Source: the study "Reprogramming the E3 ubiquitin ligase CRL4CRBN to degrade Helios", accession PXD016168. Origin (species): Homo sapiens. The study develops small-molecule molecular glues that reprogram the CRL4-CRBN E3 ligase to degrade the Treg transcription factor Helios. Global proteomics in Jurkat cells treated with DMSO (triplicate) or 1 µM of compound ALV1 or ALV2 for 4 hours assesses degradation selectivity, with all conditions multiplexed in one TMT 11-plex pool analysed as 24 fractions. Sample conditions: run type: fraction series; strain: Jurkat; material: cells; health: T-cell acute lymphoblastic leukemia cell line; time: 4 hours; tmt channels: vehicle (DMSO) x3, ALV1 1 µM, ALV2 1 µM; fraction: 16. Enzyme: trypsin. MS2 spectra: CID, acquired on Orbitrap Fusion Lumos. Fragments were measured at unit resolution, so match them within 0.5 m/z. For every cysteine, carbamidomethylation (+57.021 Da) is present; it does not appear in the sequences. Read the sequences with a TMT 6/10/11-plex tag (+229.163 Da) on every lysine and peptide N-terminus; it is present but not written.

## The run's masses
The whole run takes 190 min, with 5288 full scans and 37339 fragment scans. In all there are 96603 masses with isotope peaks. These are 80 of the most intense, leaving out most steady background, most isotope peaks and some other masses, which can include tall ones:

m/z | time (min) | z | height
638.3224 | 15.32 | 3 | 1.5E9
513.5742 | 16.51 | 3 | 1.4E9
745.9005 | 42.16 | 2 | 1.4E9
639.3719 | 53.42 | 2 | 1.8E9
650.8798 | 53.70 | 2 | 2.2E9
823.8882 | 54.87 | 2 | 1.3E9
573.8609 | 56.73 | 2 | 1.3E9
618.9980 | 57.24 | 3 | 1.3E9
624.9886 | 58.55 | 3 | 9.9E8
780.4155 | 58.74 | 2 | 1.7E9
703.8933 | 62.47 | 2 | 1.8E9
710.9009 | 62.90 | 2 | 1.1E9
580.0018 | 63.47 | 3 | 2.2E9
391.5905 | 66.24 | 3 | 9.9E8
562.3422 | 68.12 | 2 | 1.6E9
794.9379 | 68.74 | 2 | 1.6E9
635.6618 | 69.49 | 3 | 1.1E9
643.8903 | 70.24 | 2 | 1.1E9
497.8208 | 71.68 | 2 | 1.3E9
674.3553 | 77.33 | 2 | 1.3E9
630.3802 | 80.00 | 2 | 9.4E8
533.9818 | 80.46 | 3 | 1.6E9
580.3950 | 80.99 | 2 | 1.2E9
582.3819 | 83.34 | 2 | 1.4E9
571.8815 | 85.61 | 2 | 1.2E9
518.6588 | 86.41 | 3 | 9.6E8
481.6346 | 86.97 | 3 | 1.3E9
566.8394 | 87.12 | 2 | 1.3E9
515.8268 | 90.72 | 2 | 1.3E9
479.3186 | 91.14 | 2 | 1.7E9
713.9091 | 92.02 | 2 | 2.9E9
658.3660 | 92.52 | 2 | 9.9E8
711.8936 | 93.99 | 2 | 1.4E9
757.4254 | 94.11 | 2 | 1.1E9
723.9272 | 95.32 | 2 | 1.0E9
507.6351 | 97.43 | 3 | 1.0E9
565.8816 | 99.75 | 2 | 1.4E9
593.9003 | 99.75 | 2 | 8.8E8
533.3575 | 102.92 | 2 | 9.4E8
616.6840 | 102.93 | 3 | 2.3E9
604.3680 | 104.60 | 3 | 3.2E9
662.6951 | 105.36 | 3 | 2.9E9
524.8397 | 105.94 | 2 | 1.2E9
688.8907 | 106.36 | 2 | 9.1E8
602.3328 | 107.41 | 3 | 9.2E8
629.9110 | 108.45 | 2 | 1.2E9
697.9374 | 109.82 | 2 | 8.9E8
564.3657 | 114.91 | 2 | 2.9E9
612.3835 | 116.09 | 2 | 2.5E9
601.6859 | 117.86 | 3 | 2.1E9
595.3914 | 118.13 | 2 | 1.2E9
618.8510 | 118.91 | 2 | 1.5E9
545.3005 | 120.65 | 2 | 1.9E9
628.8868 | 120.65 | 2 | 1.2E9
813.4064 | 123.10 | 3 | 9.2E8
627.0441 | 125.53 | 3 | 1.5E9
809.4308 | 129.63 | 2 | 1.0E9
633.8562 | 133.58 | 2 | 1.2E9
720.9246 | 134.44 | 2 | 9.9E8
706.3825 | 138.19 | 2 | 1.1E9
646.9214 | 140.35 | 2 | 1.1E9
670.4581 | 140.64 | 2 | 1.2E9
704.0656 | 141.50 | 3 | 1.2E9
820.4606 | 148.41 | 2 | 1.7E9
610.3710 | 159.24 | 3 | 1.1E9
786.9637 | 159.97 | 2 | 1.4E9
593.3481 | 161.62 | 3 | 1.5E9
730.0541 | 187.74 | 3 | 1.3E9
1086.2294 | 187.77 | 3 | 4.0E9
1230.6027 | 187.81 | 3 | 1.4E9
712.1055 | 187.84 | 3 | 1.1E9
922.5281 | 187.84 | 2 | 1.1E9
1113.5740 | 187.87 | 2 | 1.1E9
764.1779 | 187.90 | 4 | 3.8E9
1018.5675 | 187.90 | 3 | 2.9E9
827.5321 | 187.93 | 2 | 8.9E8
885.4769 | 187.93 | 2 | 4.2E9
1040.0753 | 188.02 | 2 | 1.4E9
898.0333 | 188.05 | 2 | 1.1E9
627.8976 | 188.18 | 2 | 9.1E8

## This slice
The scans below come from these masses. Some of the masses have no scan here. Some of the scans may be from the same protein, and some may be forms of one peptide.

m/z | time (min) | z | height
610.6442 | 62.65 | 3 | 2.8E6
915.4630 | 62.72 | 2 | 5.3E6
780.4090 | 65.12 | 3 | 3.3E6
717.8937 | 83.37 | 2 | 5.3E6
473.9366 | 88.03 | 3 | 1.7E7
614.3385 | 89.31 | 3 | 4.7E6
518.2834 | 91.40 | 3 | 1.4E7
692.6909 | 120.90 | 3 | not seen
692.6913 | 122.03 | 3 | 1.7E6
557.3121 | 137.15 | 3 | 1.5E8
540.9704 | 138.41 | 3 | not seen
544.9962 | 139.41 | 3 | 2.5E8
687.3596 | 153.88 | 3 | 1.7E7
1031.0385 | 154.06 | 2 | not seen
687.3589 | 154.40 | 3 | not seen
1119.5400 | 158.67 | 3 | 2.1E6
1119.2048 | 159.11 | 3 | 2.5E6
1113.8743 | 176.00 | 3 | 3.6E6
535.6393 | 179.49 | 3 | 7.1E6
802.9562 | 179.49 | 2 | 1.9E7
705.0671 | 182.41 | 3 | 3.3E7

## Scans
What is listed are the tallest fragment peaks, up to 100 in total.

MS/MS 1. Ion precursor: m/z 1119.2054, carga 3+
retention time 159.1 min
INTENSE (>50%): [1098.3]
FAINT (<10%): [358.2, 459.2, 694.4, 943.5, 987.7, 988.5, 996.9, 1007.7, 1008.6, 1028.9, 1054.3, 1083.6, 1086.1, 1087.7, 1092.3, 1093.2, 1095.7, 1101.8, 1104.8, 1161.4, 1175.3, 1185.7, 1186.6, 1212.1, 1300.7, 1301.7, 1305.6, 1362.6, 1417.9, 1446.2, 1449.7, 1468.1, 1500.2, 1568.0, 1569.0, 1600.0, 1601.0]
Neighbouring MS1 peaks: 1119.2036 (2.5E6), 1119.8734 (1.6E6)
Candidate: QTPGWAWEDRPSSTGSTQFPYNPLTM[Oxidation]R (0.90)
Matched peaks: 1086.1 y19++, 1101.8 b18++, 1175.3 b19++, 1300.7 b9, 1301.7 b9 isotope, 1362.6 b22++, 1500.2 y26++

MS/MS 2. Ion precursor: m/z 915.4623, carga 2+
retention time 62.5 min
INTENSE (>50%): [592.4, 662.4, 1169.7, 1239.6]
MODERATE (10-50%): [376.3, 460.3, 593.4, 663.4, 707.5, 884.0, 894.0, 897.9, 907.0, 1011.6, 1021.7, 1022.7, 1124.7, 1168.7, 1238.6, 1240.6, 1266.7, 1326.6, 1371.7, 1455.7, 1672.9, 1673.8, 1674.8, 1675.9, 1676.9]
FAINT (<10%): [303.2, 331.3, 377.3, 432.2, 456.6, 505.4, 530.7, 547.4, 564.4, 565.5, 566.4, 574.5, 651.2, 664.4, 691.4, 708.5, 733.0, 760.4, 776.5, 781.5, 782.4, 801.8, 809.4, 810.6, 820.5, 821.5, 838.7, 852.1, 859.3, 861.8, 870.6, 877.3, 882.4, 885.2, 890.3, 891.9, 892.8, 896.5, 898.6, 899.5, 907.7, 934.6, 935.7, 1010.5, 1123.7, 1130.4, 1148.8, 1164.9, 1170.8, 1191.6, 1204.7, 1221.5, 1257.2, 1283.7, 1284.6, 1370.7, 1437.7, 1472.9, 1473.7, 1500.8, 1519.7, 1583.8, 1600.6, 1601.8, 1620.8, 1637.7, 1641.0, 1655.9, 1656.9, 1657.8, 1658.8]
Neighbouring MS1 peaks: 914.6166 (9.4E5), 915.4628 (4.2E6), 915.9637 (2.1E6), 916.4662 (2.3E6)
Candidate: TESDFSNLDSEK (0.99)
Matched peaks: 303.2 a1, 331.3 b1, 376.3 y1, 432.2 a2, 460.3 b2, 505.4 y2, 547.4 b3, 574.5 y3-H2O, 592.4 y3, 593.4 y3 isotope, 662.4 b4, 663.4 b4 isotope, 707.5 y4, 781.5 a5, 809.4 b5, 820.5 y5, 821.5 y5 isotope, 896.5 b6, 934.6 y6, 1010.5 b7, 1021.7 y7, 1123.7 b8, 1168.7 y8, 1221.5 b9-NH3, 1238.6 b9, 1266.7 y9-NH3, 1283.7 y9, 1370.7 y10, 1437.7 b11-NH3

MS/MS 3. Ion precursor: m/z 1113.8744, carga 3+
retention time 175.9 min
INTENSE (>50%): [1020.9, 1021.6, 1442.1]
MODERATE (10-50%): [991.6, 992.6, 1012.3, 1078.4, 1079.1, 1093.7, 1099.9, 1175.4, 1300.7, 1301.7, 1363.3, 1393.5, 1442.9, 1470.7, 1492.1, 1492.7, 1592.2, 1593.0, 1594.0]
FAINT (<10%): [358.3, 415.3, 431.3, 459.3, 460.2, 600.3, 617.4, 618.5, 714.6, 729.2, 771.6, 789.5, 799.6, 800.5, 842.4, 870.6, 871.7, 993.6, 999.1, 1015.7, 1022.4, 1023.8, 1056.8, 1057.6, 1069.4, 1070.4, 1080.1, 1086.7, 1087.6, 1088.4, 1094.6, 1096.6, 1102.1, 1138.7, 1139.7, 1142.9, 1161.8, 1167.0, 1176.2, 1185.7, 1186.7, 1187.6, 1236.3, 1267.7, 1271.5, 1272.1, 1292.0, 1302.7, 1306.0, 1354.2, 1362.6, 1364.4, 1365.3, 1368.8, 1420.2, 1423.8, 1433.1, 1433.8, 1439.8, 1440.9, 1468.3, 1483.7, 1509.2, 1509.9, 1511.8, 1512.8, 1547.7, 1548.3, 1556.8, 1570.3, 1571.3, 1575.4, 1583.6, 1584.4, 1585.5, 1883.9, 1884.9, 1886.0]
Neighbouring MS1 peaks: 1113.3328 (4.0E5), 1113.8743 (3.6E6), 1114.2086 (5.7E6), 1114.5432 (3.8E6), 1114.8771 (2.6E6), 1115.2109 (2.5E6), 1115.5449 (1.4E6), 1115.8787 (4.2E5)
Against scan 1, the neutral mass is about 15.99 Da lighter. The peaks in common include that scan's b9, b19++ and b22++. Moved by the same mass, divided by the ion's charge: that scan's y19++ to 1078.4, y26++ to 1492.1.
Candidate: QTPGWAWEDRPSSTGSTQFPYNPLTMR (0.99)
Matched peaks: 358.3 b1, 431.3 a2, 459.3 b2, 460.2 b2 isotope, 600.3 y5-NH3, 617.4 y5, 618.5 y5 isotope, 729.2 b10++, 799.6 b5, 800.5 b5 isotope, 870.6 b6, 991.6 y8, 992.6 y8 isotope, 1020.9 y18++, 1056.8 b7, 1057.6 b7 isotope, 1078.4 y19++, 1138.7 y9, 1139.7 y9 isotope, 1142.9 y20++, 1175.4 b19++, 1185.7 b8, 1300.7 b9, 1301.7 b9 isotope, 1362.6 b22++, 1439.8 b10-NH3, 1440.9 b10-NH3 isotope, 1492.1 y26++, 1511.8 y13, 1583.6 b26++, 1883.9 y17

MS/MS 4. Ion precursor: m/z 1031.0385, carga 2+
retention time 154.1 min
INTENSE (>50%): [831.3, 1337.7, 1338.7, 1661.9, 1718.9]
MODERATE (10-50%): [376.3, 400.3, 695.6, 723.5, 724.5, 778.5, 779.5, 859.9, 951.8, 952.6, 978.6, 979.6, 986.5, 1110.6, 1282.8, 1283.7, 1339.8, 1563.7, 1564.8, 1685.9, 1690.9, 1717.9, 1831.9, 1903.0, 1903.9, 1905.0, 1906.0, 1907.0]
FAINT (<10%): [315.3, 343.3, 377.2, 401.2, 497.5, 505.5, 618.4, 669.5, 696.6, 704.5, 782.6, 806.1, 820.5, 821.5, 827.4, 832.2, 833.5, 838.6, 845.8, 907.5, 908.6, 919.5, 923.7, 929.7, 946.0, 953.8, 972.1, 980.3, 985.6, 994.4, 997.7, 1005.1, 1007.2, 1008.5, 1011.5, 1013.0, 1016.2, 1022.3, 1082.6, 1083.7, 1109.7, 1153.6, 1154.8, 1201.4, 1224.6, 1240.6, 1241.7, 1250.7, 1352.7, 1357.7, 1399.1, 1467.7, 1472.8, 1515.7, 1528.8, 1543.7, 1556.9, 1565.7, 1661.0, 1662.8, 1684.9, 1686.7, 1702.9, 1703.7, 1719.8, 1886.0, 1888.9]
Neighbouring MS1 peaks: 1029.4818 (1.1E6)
Candidate: LGPPEPMMAECLEK isolated at M+1 (0.99)
Matched peaks: 315.3 a1, 343.3 b1, 376.3 y1, 377.2 y1 isotope, 400.3 b2, 401.2 b2 isotope, 497.5 b3, 505.5 y2, 618.4 y3, 669.5 y9++, 695.6 a5, 723.5 b5, 778.5 y4, 779.5 y4 isotope, 782.6 y11++, 820.5 b6, 831.3 y12++, 907.5 y5, 978.6 y6, 1082.6 b8, 1109.7 y7, 1153.6 b9, 1240.6 y8, 1282.8 b10, 1337.7 y9, 1563.7 y11, 1661.0 y12, 1684.9 b13, 1717.9 y13

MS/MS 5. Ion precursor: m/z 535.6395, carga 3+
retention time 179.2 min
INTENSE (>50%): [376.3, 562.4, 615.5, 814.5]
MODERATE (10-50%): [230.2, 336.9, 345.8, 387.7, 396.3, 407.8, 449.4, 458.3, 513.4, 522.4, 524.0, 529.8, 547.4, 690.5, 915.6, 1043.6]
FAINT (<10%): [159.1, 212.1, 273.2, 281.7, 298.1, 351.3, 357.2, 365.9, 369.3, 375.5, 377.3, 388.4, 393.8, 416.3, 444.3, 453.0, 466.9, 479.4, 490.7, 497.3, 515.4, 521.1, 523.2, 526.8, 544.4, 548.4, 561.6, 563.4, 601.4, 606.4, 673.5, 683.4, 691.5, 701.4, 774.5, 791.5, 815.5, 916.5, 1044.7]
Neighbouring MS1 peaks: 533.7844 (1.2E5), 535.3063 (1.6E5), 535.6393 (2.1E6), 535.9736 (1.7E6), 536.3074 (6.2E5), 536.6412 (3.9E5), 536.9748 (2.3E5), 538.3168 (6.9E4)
Candidate: WMPGITQWK (0.99)
Matched peaks: 159.1 immonium W, 281.7 y2++, 345.8 y3++, 351.3 b4++, 376.3 y1, 377.3 y1 isotope, 396.3 y4++, 407.8 b5++, 416.3 b1, 449.4 b6-H2O++, 458.3 b6++, 513.4 b7-H2O++, 521.1 y7-H2O++, 522.4 b7++, 547.4 b2, 548.4 b2 isotope, 562.4 y2, 563.4 y2 isotope, 606.4 b8-H2O++, 615.5 b8++, 683.4 b4-H2O, 690.5 y3, 691.5 y3 isotope, 701.4 b4, 791.5 y4, 814.5 b5, 815.5 b5 isotope, 915.6 b6, 916.5 b6 isotope, 1043.6 b7, 1044.7 b7 isotope

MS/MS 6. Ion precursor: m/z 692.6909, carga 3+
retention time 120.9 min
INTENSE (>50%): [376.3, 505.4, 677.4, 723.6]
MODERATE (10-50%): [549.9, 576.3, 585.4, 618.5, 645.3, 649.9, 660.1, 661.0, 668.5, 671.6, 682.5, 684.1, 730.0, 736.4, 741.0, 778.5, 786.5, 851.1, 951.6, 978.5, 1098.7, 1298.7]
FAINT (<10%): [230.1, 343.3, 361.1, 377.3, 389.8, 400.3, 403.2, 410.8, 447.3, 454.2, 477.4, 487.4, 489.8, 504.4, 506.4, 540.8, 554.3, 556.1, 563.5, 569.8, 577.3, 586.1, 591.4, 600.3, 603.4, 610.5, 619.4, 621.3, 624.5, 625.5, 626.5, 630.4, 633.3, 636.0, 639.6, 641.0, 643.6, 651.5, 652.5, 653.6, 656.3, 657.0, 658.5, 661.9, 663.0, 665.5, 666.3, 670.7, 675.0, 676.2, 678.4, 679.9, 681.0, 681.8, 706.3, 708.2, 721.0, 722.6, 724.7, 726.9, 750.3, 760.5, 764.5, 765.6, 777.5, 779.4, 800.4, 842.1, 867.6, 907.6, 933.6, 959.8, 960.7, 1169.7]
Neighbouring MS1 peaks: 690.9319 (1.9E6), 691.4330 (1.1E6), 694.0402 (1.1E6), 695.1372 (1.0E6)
Candidate: LGPPEPMM[Oxidation]AECLEK (0.95)
Matched peaks: 343.3 b1, 376.3 y1, 377.3 y1 isotope, 389.8 y4++, 400.3 b2, 487.4 y2-H2O, 505.4 y2, 506.4 y2 isotope, 549.9 b8++, 563.5 y7++, 576.3 b9-H2O++ or b4-H2O, 585.4 b9++, 600.3 y3-H2O, 618.5 y3, 619.4 y3 isotope, 649.9 b10++, 668.5 y9-H2O++, 677.4 y9++, 723.6 b5, 724.7 b5 isotope, 730.0 b11++, 778.5 y4, 779.4 y4 isotope, 786.5 b12++, 851.1 b13++, 867.6 y13++, 907.6 y5, 933.6 b7-H2O, 951.6 b7, 978.5 y6, 1098.7 b8, 1169.7 b9, 1298.7 b10

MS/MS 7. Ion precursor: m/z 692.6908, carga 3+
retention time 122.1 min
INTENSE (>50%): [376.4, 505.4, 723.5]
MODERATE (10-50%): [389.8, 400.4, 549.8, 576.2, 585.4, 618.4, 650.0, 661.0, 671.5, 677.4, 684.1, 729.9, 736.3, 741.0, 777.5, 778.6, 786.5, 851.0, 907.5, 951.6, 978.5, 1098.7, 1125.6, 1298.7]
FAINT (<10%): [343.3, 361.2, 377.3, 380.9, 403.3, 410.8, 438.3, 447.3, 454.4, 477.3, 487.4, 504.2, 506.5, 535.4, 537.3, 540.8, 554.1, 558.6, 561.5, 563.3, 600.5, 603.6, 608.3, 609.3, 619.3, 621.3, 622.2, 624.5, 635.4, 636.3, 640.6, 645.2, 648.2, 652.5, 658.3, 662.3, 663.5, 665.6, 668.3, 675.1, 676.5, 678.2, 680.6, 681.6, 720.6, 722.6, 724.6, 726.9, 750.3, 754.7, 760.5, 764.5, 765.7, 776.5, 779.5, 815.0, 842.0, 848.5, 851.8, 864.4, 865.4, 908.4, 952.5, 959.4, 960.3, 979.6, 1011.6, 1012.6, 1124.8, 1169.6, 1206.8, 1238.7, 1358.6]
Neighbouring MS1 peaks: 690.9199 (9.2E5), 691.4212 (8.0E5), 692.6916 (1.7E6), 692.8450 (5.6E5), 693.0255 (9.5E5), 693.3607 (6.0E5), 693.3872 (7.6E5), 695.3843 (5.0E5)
The same precursor as scan 6. Shared peaks include that scan's y2, y3, y4, y4++, y5, y6, y7++ and y9++.
Candidate: LGPPEPMM[Oxidation]AECLEK (0.99)
Matched peaks: 343.3 b1, 376.4 y1, 377.3 y1 isotope, 389.8 y4++, 400.4 b2, 487.4 y2-H2O, 505.4 y2, 506.5 y2 isotope, 549.8 b8++, 563.3 y7++, 585.4 b9++, 600.5 y3-H2O, 618.4 y3, 619.3 y3 isotope, 650.0 b10++, 677.4 y9++, 723.5 b5, 724.6 b5 isotope, 729.9 b11++, 760.5 y4-H2O, 777.5 b12-H2O++, 778.6 y4, 779.5 y4 isotope, 786.5 b12++, 851.0 b13++, 907.5 y5, 908.4 y5 isotope, 951.6 b7, 952.5 b7 isotope, 978.5 y6, 979.6 y6 isotope, 1098.7 b8, 1125.6 y7, 1169.6 b9, 1298.7 b10

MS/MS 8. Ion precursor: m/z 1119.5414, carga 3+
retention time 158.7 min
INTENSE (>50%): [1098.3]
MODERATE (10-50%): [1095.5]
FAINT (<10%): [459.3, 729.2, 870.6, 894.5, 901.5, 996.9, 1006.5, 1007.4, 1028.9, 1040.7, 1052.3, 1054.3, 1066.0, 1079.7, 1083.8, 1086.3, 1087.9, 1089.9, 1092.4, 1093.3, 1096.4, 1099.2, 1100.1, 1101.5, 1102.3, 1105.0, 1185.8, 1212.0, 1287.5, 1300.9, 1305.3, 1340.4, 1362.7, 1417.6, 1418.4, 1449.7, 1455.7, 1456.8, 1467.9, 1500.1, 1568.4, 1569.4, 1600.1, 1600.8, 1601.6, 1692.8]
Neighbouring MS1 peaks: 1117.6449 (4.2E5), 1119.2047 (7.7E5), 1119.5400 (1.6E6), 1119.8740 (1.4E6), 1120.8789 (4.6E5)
Candidate: QTPGWAWEDRPSSTGSTQFPYNPLTM[Oxidation]R isolated at M+1 (0.80); else something unlisted (0.20)
Matched peaks: 1086.3 y19++, 1500.1 y26++

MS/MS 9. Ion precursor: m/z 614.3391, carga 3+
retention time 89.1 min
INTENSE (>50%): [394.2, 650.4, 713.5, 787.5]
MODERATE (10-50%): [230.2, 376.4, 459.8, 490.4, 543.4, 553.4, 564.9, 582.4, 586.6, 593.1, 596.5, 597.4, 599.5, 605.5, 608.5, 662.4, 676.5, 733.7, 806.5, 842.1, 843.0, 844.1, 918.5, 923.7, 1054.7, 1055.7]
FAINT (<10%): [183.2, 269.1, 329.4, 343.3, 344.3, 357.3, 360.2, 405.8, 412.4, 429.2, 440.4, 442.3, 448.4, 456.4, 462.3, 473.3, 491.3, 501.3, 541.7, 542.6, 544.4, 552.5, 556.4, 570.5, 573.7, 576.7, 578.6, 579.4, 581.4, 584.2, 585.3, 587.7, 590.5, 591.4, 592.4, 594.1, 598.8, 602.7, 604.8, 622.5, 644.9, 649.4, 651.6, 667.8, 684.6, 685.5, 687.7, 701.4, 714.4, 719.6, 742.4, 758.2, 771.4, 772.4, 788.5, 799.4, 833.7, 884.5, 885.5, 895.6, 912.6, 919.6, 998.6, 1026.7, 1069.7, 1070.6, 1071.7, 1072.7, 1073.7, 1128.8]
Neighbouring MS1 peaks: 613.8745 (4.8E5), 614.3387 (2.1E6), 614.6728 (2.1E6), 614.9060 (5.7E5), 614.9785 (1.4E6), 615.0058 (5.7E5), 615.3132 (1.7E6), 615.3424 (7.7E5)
Candidate: PILCPIMHCNK (0.99)
Matched peaks: 376.4 y1, 394.2 y4++, 412.4 a2, 440.4 b2, 459.8 y5++, 462.3 b6++, 473.3 y2-NH3, 490.4 y2, 491.3 y2 isotope, 553.4 b3, 564.9 y7++, 596.5 b8++, 608.5 parent-H2O+++, 644.9 y8++, 650.4 y3, 651.6 y3 isotope, 676.5 b9++, 701.4 y9++, 713.5 b4, 714.4 b4 isotope, 733.7 b10++, 787.5 y4, 788.5 y4 isotope, 918.5 y5, 919.6 y5 isotope, 923.7 b6, 1054.7 b7, 1055.7 b7 isotope

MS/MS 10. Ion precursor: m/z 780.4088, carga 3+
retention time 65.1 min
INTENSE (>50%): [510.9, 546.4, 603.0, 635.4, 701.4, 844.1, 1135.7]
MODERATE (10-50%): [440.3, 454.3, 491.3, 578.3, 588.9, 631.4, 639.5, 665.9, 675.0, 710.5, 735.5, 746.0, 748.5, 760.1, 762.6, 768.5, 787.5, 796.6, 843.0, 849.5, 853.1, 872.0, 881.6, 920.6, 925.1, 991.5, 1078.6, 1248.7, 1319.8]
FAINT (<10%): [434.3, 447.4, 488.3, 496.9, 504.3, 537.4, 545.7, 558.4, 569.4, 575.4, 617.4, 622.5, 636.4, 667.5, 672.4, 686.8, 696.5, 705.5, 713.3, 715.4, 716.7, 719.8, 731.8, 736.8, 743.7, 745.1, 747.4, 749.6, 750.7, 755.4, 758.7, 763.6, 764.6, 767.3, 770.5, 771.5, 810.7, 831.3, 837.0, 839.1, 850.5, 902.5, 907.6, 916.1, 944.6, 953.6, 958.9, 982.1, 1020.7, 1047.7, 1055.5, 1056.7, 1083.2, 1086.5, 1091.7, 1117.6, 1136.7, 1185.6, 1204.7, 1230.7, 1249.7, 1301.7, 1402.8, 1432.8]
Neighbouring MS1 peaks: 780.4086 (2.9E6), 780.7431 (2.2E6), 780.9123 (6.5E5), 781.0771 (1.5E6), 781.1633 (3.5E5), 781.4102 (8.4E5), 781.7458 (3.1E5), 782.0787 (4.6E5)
Candidate: GPGQGSGHLAIGSAATLGSGGMAR (0.99)
Matched peaks: 434.3 y4, 454.3 b8++, 491.3 y5, 510.9 b9++, 546.4 b10++, 569.4 b4, 578.3 y6, 603.0 b11++, 631.4 b12++, 635.4 y7, 636.4 y7 isotope, 665.9 b13-H2O++, 675.0 b13++, 701.4 b14-H2O++, 710.5 b14++, 746.0 b15++, 748.5 y8, 749.6 y8 isotope, 770.5 b7, 787.5 b16-H2O++, 796.6 b16++, 844.1 b17-H2O++, 849.5 y9, 850.5 y9 isotope, 853.1 b17++, 881.6 b18++, 902.5 y10-H2O, 907.6 b8, 920.6 y10, 925.1 b19++, 953.6 b20++, 982.1 b21++, 991.5 y11, 1020.7 b9, 1047.7 b22++, 1078.6 y12, 1083.2 b23++, 1091.7 b10, 1117.6 y13-H2O, 1135.7 y13, 1136.7 y13 isotope, 1204.7 b11, 1248.7 y14, 1249.7 y14 isotope, 1319.8 y15, 1432.8 y16

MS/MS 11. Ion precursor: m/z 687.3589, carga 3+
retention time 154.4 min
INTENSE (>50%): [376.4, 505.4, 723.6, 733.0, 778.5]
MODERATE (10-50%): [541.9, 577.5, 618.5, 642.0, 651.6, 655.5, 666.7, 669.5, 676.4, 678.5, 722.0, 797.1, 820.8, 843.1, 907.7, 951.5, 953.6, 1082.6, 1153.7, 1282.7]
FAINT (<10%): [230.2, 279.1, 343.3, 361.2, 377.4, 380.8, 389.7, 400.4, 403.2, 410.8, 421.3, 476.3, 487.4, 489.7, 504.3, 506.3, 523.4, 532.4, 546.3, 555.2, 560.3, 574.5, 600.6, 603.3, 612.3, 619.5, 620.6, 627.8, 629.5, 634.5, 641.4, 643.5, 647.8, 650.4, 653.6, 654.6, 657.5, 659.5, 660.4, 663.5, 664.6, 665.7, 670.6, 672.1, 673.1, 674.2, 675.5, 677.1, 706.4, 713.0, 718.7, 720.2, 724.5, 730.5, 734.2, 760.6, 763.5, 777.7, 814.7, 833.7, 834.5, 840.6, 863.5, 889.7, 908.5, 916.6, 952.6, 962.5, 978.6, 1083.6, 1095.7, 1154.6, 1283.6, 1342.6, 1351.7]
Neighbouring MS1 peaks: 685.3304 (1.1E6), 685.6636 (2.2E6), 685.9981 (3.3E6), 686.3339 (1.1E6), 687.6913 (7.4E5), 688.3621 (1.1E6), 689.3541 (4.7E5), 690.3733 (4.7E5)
Relative to scan 7, the neutral mass is about 16.00 Da lighter. Recurring here: scan 7's b7, y1, y2, y3, y4, y4++, y5 and y6. Moved by the same mass, divided by the ion's charge: scan 7's b8 to 1082.6, b8++ to 541.9, b9 to 1153.7, b9++ to 577.5, b10 to 1282.7.
Candidate: LGPPEPMMAECLEK (0.99)
Matched peaks: 343.3 b1, 376.4 y1, 377.4 y1 isotope, 389.7 y4++, 400.4 b2, 476.3 b7++, 487.4 y2-H2O, 505.4 y2, 506.3 y2 isotope, 541.9 b8++, 577.5 b9++, 618.5 y3, 619.5 y3 isotope, 642.0 b10++, 669.5 y9++, 722.0 b11++, 723.6 b5, 724.5 b5 isotope, 778.5 y4, 843.1 b13++, 907.7 y5, 908.5 y5 isotope, 951.5 b7, 952.6 b7 isotope, 978.6 y6, 1082.6 b8, 1083.6 b8 isotope, 1153.7 b9, 1154.6 b9 isotope, 1282.7 b10, 1283.6 b10 isotope

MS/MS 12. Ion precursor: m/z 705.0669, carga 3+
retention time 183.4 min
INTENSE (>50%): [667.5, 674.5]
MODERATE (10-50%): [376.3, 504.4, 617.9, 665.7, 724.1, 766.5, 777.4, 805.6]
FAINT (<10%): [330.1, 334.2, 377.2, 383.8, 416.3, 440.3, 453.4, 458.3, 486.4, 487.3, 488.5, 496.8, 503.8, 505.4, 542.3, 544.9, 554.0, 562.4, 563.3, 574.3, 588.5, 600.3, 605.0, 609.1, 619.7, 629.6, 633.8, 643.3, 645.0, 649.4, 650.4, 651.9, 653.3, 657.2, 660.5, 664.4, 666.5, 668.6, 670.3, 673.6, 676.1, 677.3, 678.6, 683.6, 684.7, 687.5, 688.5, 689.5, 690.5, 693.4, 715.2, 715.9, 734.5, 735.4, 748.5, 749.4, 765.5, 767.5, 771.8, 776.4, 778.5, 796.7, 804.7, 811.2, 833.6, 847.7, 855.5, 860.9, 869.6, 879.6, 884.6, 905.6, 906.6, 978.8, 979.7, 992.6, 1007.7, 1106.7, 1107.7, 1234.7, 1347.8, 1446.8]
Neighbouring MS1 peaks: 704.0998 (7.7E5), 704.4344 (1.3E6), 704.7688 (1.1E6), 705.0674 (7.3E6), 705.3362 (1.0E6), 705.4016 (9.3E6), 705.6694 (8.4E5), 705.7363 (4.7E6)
Candidate: WFTIQSNQLVYQK (0.99)
Matched peaks: 334.2 y3++, 376.3 y1, 377.2 y1 isotope, 487.3 y2-NH3, 504.4 y2, 505.4 y2 isotope, 544.9 b7-H2O++, 554.0 b7++, 617.9 b8++, 649.4 y3-H2O, 650.4 y3-NH3, 665.7 b9-H2O++, 667.5 y3, 668.6 y3 isotope, 674.5 b9++, 724.1 b10++, 766.5 y4, 767.5 y4 isotope, 777.4 b4, 778.5 b4 isotope, 796.7 b11-H2O++, 805.6 b11++, 869.6 b12++, 879.6 y5, 905.6 b5, 906.6 b5 isotope, 1007.7 y6, 1106.7 b7, 1107.7 b7 isotope, 1234.7 b8, 1347.8 b9, 1446.8 b10

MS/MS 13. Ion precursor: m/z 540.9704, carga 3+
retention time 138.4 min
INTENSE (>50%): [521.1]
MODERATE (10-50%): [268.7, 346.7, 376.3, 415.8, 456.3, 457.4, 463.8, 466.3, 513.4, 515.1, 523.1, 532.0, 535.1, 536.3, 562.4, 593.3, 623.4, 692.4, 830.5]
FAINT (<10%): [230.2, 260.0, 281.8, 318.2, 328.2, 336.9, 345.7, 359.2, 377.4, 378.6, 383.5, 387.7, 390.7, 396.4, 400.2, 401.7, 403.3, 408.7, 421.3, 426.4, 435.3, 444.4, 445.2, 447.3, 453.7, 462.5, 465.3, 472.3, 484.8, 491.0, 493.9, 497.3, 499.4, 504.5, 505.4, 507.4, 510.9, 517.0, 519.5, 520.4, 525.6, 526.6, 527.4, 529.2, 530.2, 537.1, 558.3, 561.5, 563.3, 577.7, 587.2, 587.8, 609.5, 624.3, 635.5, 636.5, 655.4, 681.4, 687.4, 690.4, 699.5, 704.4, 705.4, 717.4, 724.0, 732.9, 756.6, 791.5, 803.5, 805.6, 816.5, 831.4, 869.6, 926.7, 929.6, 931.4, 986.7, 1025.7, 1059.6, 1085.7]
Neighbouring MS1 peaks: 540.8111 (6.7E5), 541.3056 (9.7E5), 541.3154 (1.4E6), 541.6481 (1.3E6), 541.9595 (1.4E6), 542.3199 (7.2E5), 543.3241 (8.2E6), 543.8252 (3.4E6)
Against scan 5, this peptide measures about 15.99 Da heavier. Recurring here: scan 5's y1, y2, y3, y4 and y4++. Moved by the same mass, divided by the ion's charge: that scan's b4 to 717.4, b5 to 830.5, b5++ to 415.8, b6++ to 466.3, b7 to 1059.6.
Candidate: WM[Oxidation]PGITQWK (0.99)
Matched peaks: 376.3 y1, 377.4 y1 isotope, 396.4 y4++, 415.8 b5++, 457.4 b6-H2O++, 466.3 b6++, 521.1 y7-H2O++ or b7-H2O++, 530.2 y7++ or b7++, 535.1 parent-H2O+++, 562.4 y2, 623.4 b8++, 690.4 y3, 717.4 b4, 791.5 y4, 830.5 b5, 831.4 b5 isotope, 1059.6 b7

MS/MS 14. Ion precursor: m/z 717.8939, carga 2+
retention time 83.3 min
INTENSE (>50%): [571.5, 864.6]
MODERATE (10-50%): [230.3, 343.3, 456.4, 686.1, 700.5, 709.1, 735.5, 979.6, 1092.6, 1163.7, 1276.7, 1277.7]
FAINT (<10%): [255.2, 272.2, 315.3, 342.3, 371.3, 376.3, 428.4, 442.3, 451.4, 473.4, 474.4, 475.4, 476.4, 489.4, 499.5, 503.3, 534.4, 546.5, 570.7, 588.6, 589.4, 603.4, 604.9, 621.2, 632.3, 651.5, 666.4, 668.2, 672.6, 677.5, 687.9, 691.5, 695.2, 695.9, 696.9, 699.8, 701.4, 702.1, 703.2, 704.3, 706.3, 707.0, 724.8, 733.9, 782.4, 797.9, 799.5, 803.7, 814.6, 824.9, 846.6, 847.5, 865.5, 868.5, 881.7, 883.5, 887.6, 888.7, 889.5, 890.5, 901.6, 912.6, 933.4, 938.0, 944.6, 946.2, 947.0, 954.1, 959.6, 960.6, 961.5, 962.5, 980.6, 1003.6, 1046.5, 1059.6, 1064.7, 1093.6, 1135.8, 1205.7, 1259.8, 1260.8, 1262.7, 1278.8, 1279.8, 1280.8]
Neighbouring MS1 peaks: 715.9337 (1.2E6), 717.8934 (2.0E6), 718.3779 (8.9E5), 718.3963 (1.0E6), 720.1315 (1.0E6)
Candidate: LLN[Deamidated]ENSYVPR (0.99)
Matched peaks: 255.2 y2-NH3, 272.2 y2, 315.3 a1, 343.3 b1, 371.3 y3, 428.4 a2, 456.4 b2, 534.4 y4, 571.5 b3, 672.6 a4, 700.5 b4, 701.4 b4 isotope, 709.1 parent-H2O++, 735.5 y6, 814.6 b5, 846.6 y7-H2O, 864.6 y7, 865.5 y7 isotope, 883.5 b6-H2O, 901.6 b6, 961.5 y8-H2O, 979.6 y8, 980.6 y8 isotope, 1064.7 b7, 1092.6 y9, 1093.6 y9 isotope, 1135.8 a8, 1163.7 b8, 1260.8 b9

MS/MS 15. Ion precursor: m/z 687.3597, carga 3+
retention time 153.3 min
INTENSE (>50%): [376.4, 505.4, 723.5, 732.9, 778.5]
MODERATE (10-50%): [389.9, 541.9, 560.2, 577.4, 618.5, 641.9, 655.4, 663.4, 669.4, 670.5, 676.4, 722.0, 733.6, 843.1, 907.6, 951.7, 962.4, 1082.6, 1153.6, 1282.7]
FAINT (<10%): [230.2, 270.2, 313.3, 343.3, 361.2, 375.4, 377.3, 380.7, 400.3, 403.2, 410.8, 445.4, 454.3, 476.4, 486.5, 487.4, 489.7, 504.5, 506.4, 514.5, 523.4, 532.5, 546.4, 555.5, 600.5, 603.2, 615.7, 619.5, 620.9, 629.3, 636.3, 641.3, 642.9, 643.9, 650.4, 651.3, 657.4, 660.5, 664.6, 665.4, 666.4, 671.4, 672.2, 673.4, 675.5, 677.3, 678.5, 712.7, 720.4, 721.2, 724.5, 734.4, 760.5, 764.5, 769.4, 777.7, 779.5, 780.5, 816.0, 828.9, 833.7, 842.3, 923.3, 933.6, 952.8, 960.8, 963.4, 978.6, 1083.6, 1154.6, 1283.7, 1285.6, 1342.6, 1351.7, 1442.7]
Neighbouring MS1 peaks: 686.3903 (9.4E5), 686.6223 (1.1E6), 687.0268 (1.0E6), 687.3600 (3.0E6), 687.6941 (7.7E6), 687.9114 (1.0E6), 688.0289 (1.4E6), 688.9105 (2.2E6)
Same precursor as scan 11. The peaks in common include scan 11's y1, y2, y3, y4, y4++, y5, y6 and y9++.
Candidate: LGPPEPMMAECLEK (0.99)
Matched peaks: 343.3 b1, 376.4 y1, 377.3 y1 isotope, 389.9 y4++, 400.3 b2, 476.4 b7++, 487.4 y2-H2O, 505.4 y2, 506.4 y2 isotope, 541.9 b8++, 555.5 y7++, 577.4 b9++, 600.5 y3-H2O, 618.5 y3, 619.5 y3 isotope, 620.9 y8++, 641.9 b10++, 669.4 y9++, 722.0 b11++, 723.5 b5, 724.5 b5 isotope, 760.5 y4-H2O, 778.5 y4, 779.5 y4 isotope, 843.1 b13++, 907.6 y5, 933.6 b7-H2O, 951.7 b7, 952.8 b7 isotope, 978.6 y6, 1082.6 b8, 1083.6 b8 isotope, 1153.6 b9, 1154.6 b9 isotope, 1282.7 b10, 1283.7 b10 isotope, 1442.7 b11

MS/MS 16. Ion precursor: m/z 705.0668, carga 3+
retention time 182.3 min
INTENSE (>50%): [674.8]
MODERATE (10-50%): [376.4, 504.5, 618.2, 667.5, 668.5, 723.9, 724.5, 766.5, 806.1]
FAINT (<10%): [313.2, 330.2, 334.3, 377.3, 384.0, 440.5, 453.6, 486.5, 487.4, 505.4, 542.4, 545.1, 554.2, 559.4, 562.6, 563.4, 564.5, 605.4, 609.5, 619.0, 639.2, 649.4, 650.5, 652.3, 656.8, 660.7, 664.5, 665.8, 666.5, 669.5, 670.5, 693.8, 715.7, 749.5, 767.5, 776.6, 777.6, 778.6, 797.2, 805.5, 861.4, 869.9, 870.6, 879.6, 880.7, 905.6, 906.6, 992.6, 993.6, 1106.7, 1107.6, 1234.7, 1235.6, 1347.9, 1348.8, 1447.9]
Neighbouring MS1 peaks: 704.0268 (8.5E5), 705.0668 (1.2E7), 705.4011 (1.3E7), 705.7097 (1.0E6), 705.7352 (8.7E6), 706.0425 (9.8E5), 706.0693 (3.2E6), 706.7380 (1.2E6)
The same precursor as scan 12. Shared peaks include scan 12's b9++, b10++, b11++, y1, y3, y3++, y4 and y5.
Candidate: WFTIQSNQLVYQK (0.99)
Matched peaks: 334.3 y3++, 376.4 y1, 377.3 y1 isotope, 487.4 y2-NH3, 504.5 y2 or y6++, 563.4 b2, 564.5 b2 isotope, 618.2 b8++, 649.4 y3-H2O, 650.5 y3-NH3, 664.5 b3, 667.5 y3, 668.5 y3 isotope, 674.8 b9++, 723.9 b10++, 766.5 y4, 767.5 y4 isotope, 777.6 b4, 805.5 b11++, 879.6 y5, 905.6 b5, 992.6 b6, 1106.7 b7, 1107.6 b7 isotope, 1234.7 b8

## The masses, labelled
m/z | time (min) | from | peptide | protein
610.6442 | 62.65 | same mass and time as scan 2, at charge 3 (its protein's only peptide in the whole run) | TESDFSNLDSEK | METTL8 (rests on one peptide)
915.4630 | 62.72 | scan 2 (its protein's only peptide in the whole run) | TESDFSNLDSEK | METTL8 (rests on one peptide)
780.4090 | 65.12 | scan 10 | GPGQGSGHLAIGSAATLGSGGMAR | ACAP1
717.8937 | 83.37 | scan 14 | LLN[Deamidated]ENSYVPR | TFRC
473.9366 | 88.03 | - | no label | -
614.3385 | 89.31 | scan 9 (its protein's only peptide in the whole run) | PILCPIMHCNK | ZNF451 (rests on one peptide)
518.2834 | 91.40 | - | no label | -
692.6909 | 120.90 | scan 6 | LGPPEPMM[Oxidation]AECLEK | ACAP1
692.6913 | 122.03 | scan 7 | LGPPEPMM[Oxidation]AECLEK | ACAP1
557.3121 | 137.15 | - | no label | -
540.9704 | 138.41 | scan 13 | WM[Oxidation]PGITQWK | NSUN2
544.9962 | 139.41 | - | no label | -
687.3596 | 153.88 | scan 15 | LGPPEPMMAECLEK | ACAP1
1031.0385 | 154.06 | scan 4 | LGPPEPMMAECLEK isolated at M+1 | ACAP1
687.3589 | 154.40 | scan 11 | LGPPEPMMAECLEK | ACAP1
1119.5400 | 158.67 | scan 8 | QTPGWAWEDRPSSTGSTQFPYNPLTM[Oxidation]R isolated at M+1 (uncertain) | NCOR1, if the peptide is right
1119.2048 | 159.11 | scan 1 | QTPGWAWEDRPSSTGSTQFPYNPLTM[Oxidation]R | NCOR1
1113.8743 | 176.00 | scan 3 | QTPGWAWEDRPSSTGSTQFPYNPLTMR | NCOR1
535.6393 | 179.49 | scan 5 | WMPGITQWK | NSUN2
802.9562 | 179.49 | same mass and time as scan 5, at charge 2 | WMPGITQWK | NSUN2
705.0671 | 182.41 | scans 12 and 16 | WFTIQSNQLVYQK | ACAP1

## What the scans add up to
- Scans 4, 6, 7, 10, 11, 12, 15 and 16: 3 peptides of Arf-GAP with coiled-coil, ANK repeat and PH domain-containing protein 1 (ACAP1, Q15027). These scans cover residues 69-82, 287-299 and 374-397 of its 740 residues.